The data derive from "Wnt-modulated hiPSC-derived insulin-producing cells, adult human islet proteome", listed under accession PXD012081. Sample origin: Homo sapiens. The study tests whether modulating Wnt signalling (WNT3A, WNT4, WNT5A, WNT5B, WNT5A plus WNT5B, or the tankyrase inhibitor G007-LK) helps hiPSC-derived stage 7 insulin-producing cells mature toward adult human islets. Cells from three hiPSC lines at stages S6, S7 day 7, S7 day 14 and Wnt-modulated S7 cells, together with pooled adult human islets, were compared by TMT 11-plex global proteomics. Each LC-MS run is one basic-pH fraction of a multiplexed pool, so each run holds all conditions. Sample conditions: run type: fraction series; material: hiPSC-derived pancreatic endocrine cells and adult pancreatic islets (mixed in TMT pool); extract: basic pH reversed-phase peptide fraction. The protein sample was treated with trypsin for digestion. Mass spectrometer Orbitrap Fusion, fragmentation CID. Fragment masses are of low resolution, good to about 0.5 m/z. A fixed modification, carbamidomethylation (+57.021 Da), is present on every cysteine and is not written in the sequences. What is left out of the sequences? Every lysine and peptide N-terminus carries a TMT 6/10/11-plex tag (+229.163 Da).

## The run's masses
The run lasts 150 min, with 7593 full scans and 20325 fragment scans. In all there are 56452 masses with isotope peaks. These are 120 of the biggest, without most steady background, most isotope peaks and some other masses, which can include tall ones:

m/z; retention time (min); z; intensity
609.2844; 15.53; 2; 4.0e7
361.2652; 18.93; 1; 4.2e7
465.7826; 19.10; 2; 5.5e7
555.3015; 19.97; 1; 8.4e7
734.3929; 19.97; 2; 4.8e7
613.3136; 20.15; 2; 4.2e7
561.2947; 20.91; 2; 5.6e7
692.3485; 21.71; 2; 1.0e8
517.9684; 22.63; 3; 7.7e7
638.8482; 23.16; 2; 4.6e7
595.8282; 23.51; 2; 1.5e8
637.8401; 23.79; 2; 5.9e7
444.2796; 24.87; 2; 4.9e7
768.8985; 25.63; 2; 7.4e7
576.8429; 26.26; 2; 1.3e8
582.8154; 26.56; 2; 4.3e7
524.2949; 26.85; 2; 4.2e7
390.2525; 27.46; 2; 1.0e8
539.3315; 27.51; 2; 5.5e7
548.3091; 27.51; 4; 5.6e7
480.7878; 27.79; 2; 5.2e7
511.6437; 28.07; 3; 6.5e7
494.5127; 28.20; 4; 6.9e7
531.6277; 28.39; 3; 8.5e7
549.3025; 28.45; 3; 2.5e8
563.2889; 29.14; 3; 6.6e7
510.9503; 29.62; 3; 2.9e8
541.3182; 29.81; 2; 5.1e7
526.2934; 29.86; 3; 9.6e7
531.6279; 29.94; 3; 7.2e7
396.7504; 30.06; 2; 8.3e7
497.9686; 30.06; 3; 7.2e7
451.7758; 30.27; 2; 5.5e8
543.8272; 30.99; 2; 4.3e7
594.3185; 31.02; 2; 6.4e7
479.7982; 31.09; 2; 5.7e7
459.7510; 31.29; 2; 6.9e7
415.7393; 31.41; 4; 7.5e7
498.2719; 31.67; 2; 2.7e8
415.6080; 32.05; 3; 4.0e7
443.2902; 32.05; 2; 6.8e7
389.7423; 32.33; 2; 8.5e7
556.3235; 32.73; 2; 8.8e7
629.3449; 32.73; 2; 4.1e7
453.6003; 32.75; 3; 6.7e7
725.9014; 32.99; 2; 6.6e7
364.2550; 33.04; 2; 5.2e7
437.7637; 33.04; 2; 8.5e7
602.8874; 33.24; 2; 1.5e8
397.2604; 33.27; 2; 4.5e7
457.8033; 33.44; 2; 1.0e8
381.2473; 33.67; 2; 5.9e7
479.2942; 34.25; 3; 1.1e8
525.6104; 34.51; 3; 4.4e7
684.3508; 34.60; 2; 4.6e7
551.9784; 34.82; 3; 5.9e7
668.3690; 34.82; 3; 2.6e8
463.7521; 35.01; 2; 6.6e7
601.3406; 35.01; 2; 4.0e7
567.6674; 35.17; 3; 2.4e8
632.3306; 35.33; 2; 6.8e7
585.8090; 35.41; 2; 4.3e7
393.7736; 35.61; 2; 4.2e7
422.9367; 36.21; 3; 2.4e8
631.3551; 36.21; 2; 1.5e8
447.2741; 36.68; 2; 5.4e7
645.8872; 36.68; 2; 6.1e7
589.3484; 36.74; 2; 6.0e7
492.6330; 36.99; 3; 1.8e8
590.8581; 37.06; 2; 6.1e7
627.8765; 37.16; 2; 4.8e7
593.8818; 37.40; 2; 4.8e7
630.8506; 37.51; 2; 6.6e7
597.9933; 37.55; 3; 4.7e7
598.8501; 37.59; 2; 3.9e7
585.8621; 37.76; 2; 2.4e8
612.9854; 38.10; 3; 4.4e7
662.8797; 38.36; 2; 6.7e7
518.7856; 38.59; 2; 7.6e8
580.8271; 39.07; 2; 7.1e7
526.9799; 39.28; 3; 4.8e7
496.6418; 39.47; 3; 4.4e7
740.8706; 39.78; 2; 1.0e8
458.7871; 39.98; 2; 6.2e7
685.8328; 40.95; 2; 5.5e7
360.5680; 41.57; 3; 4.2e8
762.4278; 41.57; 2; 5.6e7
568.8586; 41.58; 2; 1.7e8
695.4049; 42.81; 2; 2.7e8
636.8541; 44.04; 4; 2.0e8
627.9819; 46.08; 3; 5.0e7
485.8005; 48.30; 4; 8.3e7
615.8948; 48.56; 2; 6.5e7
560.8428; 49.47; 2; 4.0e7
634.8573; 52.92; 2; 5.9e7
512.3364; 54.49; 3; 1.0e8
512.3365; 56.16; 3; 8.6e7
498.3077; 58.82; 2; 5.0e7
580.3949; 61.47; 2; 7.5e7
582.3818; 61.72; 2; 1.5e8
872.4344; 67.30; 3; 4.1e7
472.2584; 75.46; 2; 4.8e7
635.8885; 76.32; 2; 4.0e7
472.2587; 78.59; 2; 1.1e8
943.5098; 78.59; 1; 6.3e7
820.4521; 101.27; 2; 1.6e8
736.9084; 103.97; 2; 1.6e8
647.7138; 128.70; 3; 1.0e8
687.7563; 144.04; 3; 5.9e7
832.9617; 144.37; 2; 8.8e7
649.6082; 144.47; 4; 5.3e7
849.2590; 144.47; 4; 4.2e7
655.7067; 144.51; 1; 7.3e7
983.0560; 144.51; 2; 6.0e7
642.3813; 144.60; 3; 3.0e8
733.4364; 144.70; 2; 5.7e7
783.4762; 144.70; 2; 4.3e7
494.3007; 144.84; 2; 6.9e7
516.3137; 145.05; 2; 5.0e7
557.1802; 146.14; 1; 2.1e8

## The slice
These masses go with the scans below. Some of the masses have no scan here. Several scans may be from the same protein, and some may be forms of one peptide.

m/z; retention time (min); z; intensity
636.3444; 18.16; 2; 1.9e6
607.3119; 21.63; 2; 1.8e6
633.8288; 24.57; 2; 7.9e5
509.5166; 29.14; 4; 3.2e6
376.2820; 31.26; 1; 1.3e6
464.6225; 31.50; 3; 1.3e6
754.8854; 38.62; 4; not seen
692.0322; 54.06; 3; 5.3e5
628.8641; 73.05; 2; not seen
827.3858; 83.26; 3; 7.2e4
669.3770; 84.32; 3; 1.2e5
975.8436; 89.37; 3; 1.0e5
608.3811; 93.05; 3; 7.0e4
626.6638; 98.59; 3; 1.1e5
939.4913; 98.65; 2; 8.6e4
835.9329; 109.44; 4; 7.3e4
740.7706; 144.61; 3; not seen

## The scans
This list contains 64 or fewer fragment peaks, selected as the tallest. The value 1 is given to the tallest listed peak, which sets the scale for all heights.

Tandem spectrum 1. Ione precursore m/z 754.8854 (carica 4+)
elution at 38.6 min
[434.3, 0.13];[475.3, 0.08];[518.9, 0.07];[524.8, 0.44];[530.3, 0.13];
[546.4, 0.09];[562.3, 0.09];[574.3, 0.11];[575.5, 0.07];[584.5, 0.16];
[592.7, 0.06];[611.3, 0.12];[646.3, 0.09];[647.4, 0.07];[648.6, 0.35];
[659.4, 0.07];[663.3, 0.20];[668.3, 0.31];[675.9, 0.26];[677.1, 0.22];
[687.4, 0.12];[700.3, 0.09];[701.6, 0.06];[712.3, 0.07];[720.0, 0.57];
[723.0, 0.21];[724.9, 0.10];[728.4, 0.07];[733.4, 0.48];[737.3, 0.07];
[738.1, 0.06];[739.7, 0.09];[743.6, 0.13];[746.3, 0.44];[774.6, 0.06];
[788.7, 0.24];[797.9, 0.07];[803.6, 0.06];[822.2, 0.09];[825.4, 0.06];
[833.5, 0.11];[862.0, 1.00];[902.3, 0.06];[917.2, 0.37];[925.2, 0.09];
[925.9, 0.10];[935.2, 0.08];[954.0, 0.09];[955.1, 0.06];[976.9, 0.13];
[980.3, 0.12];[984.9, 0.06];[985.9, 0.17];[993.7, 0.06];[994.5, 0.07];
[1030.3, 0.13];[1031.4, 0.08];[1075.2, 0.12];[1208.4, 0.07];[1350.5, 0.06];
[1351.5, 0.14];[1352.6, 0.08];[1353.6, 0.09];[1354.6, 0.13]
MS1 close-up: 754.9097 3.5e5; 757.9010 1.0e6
Peptide call: STQIENQHQGAQDTSDLMSPSKR (near certain)
From: Integrator complex subunit 10 (INTS10, Q9NVR2)
Peak labels:
733.4 → y11^2
524.8 → y7^2
648.6 → b9^2
675.9 → y10^2
788.7 → y12-H2O^2 or b5
663.3 → y16^3
584.5 → b8^2
925.9 → y15^2
546.4 → b3
659.4 → b4
712.3 → b11^2
803.6 → y5
902.3 → b6

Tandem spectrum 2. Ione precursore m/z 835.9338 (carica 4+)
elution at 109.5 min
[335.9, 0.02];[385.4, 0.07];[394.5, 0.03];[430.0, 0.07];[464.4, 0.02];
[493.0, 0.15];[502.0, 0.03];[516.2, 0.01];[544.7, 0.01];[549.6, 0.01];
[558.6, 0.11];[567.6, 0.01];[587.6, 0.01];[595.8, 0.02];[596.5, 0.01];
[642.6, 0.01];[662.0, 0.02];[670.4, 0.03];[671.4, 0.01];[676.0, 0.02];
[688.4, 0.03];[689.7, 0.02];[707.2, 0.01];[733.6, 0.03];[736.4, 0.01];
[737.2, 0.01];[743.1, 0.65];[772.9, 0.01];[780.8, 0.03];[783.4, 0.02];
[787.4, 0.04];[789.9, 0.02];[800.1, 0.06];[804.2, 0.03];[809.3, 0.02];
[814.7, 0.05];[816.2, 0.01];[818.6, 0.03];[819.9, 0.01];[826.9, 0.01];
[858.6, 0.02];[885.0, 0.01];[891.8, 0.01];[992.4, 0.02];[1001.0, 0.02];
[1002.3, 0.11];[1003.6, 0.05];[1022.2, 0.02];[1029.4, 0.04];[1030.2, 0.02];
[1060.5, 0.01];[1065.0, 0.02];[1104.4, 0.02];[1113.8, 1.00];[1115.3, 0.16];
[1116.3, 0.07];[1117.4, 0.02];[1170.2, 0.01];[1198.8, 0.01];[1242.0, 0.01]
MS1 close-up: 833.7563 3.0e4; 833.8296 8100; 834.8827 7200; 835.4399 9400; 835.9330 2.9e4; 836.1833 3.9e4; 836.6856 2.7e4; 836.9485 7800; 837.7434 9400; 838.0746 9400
Peptide call: no reliable match

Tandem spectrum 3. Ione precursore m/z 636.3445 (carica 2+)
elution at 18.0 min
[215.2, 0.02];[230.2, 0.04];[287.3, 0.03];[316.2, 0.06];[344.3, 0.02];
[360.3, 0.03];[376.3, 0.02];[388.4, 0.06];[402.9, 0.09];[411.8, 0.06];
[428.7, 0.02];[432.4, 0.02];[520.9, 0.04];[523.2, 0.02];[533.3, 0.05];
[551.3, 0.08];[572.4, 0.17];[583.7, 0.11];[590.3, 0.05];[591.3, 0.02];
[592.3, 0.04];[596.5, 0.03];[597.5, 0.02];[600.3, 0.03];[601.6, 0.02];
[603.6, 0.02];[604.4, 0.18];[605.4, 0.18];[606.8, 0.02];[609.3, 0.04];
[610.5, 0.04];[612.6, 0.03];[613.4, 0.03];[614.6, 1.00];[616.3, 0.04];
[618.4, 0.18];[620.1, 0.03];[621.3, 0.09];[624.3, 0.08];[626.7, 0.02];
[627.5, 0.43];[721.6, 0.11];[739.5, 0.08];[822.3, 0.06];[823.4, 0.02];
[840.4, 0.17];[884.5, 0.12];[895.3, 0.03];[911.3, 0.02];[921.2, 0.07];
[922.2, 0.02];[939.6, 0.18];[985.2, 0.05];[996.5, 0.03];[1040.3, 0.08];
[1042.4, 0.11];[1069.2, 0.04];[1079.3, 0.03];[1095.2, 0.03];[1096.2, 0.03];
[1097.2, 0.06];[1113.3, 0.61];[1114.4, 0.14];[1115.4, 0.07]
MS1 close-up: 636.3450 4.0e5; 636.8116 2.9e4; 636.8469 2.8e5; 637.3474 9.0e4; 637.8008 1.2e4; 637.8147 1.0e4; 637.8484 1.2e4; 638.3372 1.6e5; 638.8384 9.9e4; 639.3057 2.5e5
Peptide call: GTYSTTVTGR (near certain)
From: Apolipoprotein(a) (LPA, P08519)
Peak labels:
627.5 → prec-H2O^2
939.6 → b7
840.4 → b6
884.5 → y8
721.6 → y7
551.3 → b3
739.5 → b5
316.2 → y3-NH3
388.4 → b2
287.3 → b1
360.3 → a2
523.2 → a3
432.4 → y4
215.2 → y2-NH3

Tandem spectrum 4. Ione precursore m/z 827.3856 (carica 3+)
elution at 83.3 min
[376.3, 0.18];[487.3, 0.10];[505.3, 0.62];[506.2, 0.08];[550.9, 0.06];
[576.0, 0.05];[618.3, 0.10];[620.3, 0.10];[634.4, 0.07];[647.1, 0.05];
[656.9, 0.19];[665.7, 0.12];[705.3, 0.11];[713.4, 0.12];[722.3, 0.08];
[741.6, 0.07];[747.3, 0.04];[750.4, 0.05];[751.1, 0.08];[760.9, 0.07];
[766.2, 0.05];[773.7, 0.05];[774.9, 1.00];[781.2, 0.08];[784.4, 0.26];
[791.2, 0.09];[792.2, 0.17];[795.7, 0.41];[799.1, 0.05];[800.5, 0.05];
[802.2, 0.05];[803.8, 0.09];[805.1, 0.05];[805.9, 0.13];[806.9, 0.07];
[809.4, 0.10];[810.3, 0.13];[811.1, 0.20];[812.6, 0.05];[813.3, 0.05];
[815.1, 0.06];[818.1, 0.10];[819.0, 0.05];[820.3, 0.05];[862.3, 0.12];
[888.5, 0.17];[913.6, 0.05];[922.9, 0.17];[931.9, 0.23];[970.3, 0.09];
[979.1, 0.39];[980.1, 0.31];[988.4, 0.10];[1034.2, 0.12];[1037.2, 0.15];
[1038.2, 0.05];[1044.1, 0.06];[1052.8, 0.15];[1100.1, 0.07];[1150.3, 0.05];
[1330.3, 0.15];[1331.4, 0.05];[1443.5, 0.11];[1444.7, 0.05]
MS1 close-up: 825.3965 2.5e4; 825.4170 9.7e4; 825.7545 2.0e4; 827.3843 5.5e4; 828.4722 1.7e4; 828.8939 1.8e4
Peptide call: QEFM(ox)DGM(ox)TELGCDSIEK (near certain)
From: DCN1-like protein 1 (DCUN1D1, Q96GG9)
Peak labels:
505.3 → y2
979.1 → b15-H2O^2
931.9 → b14^2
656.9 → b9-H2O^2
376.3 → y1
922.9 → b14-H2O^2
888.5 → b13^2
1052.8 → b16^2 or y16-H2O^2
1330.3 → b9
665.7 → b9^2
713.4 → b10-H2O^2
1443.5 → b10
705.3 → y4
487.3 → b2
618.3 → y3
988.4 → b15^2 or y15-H2O^2
722.3 → b10^2
506.2 → y2 13C
781.2 → b4
634.4 → b3
1044.1 → b16-H2O^2
1331.4 → b9 13C
820.3 → y5
576.0 → y8^2
1444.7 → b10 13C

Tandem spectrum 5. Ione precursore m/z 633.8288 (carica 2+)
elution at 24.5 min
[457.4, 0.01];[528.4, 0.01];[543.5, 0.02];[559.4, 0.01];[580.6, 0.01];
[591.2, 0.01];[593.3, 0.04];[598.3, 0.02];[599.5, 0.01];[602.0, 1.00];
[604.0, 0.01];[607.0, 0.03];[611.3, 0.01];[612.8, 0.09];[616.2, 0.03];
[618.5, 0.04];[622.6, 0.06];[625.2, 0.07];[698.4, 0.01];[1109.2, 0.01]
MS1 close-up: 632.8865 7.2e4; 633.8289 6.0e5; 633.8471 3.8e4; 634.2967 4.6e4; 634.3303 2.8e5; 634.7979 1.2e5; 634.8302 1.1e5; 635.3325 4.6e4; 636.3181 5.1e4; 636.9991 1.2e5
Peptide call: NLAVAM(ox)CSR (very likely)
From: Proteasome assembly chaperone 4 (PSMG4, Q5JS54)
Peak labels: none made

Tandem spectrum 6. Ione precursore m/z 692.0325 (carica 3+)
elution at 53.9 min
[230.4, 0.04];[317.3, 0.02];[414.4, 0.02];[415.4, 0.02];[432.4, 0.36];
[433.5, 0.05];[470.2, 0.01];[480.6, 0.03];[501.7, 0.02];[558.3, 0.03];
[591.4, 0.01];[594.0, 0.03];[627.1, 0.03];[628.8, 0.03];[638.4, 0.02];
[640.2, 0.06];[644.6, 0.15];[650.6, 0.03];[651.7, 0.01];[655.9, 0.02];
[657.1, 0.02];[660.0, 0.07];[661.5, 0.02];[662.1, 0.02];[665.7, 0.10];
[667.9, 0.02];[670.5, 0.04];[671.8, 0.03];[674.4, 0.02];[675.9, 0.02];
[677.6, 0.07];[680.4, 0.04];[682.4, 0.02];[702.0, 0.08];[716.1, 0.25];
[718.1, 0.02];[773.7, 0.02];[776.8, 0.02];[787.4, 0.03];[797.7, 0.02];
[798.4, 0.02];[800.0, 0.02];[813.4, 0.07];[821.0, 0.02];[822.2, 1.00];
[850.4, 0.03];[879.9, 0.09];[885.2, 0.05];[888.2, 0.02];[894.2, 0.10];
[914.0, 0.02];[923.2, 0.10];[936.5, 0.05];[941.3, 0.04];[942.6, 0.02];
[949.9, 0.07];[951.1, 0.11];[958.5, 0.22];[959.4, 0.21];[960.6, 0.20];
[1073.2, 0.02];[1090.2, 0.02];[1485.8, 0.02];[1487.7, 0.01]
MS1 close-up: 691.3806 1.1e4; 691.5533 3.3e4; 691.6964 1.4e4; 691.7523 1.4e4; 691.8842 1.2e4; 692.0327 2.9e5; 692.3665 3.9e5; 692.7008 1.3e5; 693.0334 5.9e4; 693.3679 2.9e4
Peptide call: SYCFTANKPDGSIR (near certain)
From: Dolichyl pyrophosphate Glc1Man9GlcNAc2 alpha-1,3-glucosyltransferase (ALG8, Q9BVK2)
Peak labels:
822.2 → b10^2
432.4 → y4
716.1 → b8^2
644.6 → y10^2 or y6
894.2 → b12^2
879.9 → y13^2
640.2 → b3
433.5 → y4 13C
850.4 → b11^2
787.4 → b4
558.3 → y8^2
594.0 → y9^2
718.1 → y11^2
414.4 → y4-H2O

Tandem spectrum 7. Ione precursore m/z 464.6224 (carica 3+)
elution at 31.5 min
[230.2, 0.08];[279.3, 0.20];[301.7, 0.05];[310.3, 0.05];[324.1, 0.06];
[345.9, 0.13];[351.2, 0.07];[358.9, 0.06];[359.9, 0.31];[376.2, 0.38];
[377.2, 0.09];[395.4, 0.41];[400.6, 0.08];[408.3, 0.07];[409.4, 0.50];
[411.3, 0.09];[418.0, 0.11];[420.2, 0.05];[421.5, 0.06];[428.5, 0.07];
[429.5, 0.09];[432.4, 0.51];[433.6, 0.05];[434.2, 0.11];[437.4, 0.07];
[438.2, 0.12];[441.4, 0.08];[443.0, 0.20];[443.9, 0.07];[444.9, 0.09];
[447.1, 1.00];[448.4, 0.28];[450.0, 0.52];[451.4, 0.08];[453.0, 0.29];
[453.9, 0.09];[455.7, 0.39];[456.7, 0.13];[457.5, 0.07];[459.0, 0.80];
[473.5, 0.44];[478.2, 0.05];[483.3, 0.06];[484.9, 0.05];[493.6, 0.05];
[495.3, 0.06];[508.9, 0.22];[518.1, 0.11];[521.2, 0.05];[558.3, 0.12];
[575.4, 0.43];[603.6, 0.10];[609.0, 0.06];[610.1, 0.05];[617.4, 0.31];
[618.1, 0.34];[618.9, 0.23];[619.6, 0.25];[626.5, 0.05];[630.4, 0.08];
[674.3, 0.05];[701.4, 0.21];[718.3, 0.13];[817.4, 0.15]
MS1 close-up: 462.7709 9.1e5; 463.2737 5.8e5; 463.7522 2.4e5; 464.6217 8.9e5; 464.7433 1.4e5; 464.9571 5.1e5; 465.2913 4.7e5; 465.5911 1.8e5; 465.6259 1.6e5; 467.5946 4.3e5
Peptide call: RGGFAVQAK (near certain)
From: Ribosome biogenesis protein BRX1 homolog (BRIX1, Q8TDN6)
Peak labels:
447.1 → y2 or y6^2
409.4 → b6^2
473.5 → b7^2
575.4 → y3
376.2 → y1
359.9 → b5^2
508.9 → b8^2
443.0 → b2
817.4 → b6
718.3 → b5
558.3 → y3-NH3
377.2 → y1 13C
443.9 → b2 13C
324.1 → b4^2
674.3 → y4

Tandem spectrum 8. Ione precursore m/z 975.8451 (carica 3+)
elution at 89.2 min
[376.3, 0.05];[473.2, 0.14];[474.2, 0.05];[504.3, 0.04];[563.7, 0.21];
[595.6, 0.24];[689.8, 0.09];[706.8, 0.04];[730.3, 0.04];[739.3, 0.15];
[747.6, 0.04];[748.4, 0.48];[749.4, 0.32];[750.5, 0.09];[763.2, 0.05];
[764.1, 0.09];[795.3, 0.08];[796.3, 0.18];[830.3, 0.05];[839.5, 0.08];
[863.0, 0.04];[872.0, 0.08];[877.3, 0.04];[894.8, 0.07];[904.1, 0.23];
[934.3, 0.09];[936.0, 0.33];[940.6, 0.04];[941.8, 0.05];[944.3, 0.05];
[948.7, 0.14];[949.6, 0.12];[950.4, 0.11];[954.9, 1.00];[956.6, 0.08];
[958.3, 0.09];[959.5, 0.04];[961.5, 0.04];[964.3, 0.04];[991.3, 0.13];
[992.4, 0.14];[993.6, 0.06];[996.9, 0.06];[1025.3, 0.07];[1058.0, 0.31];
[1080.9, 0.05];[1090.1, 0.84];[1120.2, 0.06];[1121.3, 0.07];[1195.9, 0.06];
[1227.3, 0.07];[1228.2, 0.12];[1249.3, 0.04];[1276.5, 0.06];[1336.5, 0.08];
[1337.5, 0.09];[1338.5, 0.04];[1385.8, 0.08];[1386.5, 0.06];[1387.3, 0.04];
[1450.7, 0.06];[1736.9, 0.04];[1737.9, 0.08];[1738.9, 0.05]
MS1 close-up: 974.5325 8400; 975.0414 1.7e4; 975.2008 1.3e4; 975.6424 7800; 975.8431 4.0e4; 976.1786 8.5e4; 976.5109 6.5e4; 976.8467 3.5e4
Peptide call: QDKPM(ox)DTSVLSEEGGEPFQK (near certain)
From: TP53-binding protein 1 (TP53BP1, Q12888)
Peak labels:
748.4 → y4
595.6 → b6^2
739.3 → b9^2
473.2 → b2
934.3 → y6
689.8 → b8^2
795.3 → b10^2
1336.5 → y10
1227.3 → y18^2
830.3 → b3
376.3 → y1
474.2 → b2 13C
1736.9 → y14
877.3 → y5
730.3 → y4-H2O
504.3 → y2

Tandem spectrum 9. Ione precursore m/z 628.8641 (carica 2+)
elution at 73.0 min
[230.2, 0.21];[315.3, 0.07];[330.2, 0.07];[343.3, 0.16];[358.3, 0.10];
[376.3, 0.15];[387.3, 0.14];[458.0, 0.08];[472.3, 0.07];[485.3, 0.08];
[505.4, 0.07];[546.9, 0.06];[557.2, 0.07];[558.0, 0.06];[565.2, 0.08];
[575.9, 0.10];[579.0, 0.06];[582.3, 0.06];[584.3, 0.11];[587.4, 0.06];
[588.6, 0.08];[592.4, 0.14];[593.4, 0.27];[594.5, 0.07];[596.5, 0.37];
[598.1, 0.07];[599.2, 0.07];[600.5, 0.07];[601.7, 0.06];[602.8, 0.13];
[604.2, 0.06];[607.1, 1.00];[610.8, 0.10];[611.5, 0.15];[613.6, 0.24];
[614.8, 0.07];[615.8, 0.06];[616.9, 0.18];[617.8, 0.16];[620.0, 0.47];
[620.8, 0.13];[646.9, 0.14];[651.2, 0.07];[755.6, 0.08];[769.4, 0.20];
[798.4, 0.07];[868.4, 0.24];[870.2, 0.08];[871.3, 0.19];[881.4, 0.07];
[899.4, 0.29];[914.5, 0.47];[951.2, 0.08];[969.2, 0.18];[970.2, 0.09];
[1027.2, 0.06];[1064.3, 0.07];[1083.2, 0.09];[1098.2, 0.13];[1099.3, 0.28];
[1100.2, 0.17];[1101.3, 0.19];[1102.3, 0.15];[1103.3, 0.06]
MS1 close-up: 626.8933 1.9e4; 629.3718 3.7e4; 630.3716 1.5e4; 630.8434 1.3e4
Peptide call: QTFYVTLR (near certain)
From: Transmembrane protein 186 (TMEM186, Q96B77)
Peak labels:
620.0 → prec-H2O^2
899.4 → y7
868.4 → b5
769.4 → b4
358.3 → b1
798.4 → y6
651.2 → y5
330.2 → a1
881.4 → y7-H2O

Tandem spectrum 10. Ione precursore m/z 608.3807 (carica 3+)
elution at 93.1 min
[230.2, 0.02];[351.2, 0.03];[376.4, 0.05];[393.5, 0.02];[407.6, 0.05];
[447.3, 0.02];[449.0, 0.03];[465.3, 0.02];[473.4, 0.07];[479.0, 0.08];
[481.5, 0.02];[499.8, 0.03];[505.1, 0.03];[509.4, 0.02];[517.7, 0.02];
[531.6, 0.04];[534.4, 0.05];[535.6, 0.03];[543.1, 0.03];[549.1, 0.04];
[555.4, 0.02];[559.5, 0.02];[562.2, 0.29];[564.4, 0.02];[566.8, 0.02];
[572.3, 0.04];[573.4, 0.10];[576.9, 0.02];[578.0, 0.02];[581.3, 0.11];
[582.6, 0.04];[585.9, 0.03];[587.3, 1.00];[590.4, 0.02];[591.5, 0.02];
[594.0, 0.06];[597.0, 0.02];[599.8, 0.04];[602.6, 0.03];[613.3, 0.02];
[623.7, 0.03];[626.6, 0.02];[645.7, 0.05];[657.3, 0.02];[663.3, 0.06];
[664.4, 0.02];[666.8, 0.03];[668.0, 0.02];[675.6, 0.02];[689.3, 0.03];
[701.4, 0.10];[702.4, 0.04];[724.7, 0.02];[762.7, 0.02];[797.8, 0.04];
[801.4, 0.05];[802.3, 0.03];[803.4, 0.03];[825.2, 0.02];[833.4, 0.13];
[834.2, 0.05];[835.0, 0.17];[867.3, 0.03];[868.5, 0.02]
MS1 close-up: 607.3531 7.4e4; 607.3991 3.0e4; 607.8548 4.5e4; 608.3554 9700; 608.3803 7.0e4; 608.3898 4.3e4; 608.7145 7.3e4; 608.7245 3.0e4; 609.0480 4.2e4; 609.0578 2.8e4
Peptide call: KLLM(ox)TVESAK (near certain)
From: Actin-histidine N-methyltransferase (SETD3, Q86TU7)
Peak labels:
587.3 → b1
562.2 → y8^2
581.3 → b6^2
663.3 → y4
534.4 → y3
376.4 → y1
559.5 → a1
664.4 → y4 13C

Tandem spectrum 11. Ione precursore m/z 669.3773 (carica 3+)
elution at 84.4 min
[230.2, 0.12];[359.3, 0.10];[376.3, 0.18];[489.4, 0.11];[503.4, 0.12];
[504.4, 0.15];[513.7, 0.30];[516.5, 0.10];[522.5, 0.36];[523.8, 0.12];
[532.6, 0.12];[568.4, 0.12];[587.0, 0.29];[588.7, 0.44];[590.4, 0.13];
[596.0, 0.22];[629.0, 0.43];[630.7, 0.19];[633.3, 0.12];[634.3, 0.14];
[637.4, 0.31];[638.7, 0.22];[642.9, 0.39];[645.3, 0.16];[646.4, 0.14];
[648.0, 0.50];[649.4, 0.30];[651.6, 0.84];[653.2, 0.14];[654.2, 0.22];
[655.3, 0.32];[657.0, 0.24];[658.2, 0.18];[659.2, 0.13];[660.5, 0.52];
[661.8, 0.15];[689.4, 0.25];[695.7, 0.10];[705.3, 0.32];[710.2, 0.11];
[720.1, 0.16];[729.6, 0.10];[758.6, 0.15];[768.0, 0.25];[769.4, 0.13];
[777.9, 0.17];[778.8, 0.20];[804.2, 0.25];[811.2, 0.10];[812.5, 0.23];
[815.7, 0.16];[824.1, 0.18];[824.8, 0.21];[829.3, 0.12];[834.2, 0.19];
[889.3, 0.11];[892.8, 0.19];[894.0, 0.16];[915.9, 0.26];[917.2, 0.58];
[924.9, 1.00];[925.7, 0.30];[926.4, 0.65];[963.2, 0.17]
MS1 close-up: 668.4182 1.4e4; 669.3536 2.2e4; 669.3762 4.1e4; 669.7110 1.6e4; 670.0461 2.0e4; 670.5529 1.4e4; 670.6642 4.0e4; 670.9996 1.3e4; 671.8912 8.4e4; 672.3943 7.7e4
Peptide call: ESSGDEETLALLKR (very likely)
From: Isoform 5 of Probable E3 ubiquitin-protein ligase HECTD4 (HECTD4, Q9Y4D8-5)
Peak labels:
651.6 → y9^2
522.5 → y7^2
705.3 → b5
587.0 → y8^2
824.8 → y13^2
645.3 → y3
758.6 → y4
590.4 → b4
532.6 → y2 or b8^2
359.3 → b1

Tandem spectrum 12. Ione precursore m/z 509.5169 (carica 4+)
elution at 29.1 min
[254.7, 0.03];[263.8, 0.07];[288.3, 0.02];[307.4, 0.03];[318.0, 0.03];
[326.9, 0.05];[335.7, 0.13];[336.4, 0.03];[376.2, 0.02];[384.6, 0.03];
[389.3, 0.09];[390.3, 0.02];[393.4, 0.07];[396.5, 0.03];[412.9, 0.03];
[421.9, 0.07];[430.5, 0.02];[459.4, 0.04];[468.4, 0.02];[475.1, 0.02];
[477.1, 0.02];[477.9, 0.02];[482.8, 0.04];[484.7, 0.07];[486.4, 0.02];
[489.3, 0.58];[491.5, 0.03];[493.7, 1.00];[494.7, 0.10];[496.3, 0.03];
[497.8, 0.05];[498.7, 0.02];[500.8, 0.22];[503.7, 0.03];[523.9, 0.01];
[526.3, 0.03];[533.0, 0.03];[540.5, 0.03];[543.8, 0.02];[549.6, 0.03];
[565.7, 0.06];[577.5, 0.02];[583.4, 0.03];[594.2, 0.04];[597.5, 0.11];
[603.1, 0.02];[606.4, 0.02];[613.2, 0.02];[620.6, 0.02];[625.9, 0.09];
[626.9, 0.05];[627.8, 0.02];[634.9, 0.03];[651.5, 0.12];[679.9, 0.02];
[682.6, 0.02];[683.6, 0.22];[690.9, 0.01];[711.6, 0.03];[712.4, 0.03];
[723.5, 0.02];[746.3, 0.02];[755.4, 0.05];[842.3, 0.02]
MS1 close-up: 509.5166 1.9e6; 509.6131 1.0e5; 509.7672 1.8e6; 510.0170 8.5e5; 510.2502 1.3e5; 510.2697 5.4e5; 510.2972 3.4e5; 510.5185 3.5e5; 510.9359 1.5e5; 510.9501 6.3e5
Peptide call: KGM(ox)WSEGN(deam)GSHTIR (near certain)
From: Staphylococcal nuclease domain-containing protein 1 (SND1, Q7KZF4)
Peak labels:
489.3 → b4^2
683.6 → b8^2
335.7 → y6^2
597.5 → b6^2
389.3 → y3
625.9 → b7^2
393.4 → y7^2
755.4 → b10^2
526.3 → y4
842.3 → y8
390.3 → y3 13C

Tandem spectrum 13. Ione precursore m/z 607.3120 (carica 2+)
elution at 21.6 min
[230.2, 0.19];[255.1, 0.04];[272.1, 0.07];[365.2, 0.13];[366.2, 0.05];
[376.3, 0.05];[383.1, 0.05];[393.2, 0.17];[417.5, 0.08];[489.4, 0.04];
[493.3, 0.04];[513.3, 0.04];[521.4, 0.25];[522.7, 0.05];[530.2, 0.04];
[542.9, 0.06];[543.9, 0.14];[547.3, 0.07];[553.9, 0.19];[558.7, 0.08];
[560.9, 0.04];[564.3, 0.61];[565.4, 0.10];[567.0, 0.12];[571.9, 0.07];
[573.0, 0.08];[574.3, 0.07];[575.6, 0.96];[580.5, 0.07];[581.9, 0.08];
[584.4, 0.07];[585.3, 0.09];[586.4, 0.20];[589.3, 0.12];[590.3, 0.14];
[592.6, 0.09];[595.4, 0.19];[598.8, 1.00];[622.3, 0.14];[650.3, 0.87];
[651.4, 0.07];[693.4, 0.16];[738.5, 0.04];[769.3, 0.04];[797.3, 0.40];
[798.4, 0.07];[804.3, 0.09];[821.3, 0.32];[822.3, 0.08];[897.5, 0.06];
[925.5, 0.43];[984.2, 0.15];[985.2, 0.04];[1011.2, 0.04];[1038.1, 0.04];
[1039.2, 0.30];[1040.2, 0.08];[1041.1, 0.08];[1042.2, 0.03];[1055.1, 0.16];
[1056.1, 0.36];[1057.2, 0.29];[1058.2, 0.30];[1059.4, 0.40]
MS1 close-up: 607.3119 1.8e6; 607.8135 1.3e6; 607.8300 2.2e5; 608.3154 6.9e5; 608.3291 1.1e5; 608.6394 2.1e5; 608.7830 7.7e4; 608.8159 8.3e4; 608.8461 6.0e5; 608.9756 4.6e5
Peptide call: YQEFQNR (near certain)
From: 1-phosphatidylinositol 4,5-bisphosphate phosphodiesterase beta-3 (PLCB3, Q01970) (or a close relative)
Peak labels:
598.8 → prec-H2O^2
650.3 → b3
564.3 → y4
925.5 → b5
797.3 → b4
821.3 → y6
521.4 → b2
393.2 → b1
693.4 → y5
622.3 → a3
365.2 → a1
565.4 → y4 13C
804.3 → y6-NH3
822.3 → y6 13C
651.4 → b3 13C
272.1 → y2-NH3
798.4 → b4 13C
547.3 → y4-NH3
897.5 → a5
493.3 → a2

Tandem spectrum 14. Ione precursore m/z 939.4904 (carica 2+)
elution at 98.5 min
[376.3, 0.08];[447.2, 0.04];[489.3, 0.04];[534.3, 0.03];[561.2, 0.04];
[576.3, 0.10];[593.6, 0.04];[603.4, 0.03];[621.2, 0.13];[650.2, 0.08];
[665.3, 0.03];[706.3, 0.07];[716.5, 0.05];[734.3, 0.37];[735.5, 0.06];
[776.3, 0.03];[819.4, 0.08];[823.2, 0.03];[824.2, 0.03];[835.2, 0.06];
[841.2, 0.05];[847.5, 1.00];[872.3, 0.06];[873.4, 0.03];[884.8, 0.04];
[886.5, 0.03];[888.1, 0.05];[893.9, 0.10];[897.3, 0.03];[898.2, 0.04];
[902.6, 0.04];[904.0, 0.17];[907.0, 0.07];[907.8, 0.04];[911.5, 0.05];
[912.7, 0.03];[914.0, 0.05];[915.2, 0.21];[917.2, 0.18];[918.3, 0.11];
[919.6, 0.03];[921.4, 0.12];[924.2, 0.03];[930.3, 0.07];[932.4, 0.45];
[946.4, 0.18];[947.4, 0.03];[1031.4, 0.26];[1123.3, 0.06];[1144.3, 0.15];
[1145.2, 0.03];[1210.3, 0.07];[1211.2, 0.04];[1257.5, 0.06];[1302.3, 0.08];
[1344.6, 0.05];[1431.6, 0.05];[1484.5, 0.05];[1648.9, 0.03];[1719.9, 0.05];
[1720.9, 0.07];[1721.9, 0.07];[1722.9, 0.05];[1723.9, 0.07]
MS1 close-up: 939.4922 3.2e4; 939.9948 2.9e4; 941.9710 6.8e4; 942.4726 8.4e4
Peptide call: GCSSLLVPGLTCTQR (near certain)
From: Ribonuclease P protein subunit p21 (RPP21, Q9H633)
Peak labels:
847.5 → b6
932.4 → y8
734.3 → b5
1031.4 → y9
946.4 → b7
621.2 → b4
819.4 → a6
706.3 → a5
1431.6 → y13
1344.6 → y12
447.2 → b2
665.3 → y5
947.4 → b7 13C

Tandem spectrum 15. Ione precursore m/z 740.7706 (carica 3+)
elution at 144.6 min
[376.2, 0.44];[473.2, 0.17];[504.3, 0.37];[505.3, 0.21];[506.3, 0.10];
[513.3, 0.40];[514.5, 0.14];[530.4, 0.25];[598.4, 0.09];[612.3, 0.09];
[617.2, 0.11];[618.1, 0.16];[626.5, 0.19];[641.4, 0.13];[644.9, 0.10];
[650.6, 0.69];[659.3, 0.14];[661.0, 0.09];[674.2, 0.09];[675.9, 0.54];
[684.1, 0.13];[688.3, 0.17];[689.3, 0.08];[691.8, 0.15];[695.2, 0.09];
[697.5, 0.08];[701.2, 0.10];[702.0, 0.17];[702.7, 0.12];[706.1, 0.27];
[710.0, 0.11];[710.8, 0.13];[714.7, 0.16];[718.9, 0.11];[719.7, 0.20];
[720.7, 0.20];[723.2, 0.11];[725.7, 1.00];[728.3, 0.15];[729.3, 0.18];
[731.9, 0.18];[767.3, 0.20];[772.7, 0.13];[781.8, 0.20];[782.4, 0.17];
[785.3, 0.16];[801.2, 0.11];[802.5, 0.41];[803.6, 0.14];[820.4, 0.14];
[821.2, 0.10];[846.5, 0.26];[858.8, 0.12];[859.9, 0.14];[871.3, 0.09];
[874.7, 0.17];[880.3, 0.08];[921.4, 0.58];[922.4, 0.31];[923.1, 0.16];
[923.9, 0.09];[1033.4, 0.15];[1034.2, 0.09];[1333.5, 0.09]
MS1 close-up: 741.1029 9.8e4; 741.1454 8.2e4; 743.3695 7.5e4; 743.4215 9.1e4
Peptide call: LGLPPLTPEQQEALQK (very likely)
From: Poly(U)-binding-splicing factor PUF60 (PUF60, Q9UHX1)
Peak labels:
650.6 → y9^2
921.4 → b7
376.2 → y1
802.5 → b13^2 or b6-H2O
513.3 → b3
504.3 → y2
922.4 → b7 13C
767.3 → b12^2
688.3 → y4
473.2 → y6^2
923.1 → b15^2
514.5 → b3 13C
702.7 → b11^2
617.2 → y3

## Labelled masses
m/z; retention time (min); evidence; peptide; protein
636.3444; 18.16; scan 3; GTYSTTVTGR; LPA
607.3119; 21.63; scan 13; YQEFQNR; PLCB3 (or a close relative)
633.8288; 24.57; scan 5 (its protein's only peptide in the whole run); NLAVAM(ox)CSR; PSMG4 (rests on one peptide)
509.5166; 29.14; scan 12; KGM(ox)WSEGN(deam)GSHTIR; SND1
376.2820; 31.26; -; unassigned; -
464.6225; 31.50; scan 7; RGGFAVQAK; BRIX1
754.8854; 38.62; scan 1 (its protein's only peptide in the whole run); STQIENQHQGAQDTSDLMSPSKR; INTS10 (rests on one peptide)
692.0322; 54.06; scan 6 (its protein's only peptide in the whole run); SYCFTANKPDGSIR; ALG8 (rests on one peptide)
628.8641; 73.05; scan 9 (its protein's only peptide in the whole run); QTFYVTLR; TMEM186 (rests on one peptide)
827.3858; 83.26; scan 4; QEFM(ox)DGM(ox)TELGCDSIEK; DCUN1D1
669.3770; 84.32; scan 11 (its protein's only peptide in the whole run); ESSGDEETLALLKR; HECTD4 (rests on one peptide)
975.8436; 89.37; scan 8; QDKPM(ox)DTSVLSEEGGEPFQK; TP53BP1
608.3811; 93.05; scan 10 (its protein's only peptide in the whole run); KLLM(ox)TVESAK; SETD3 (rests on one peptide)
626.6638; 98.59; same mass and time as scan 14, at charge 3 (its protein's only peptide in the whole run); GCSSLLVPGLTCTQR; RPP21 (rests on one peptide)
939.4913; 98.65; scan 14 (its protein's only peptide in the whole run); GCSSLLVPGLTCTQR; RPP21 (rests on one peptide)
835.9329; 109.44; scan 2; unassigned; -
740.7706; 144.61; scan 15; LGLPPLTPEQQEALQK; PUF60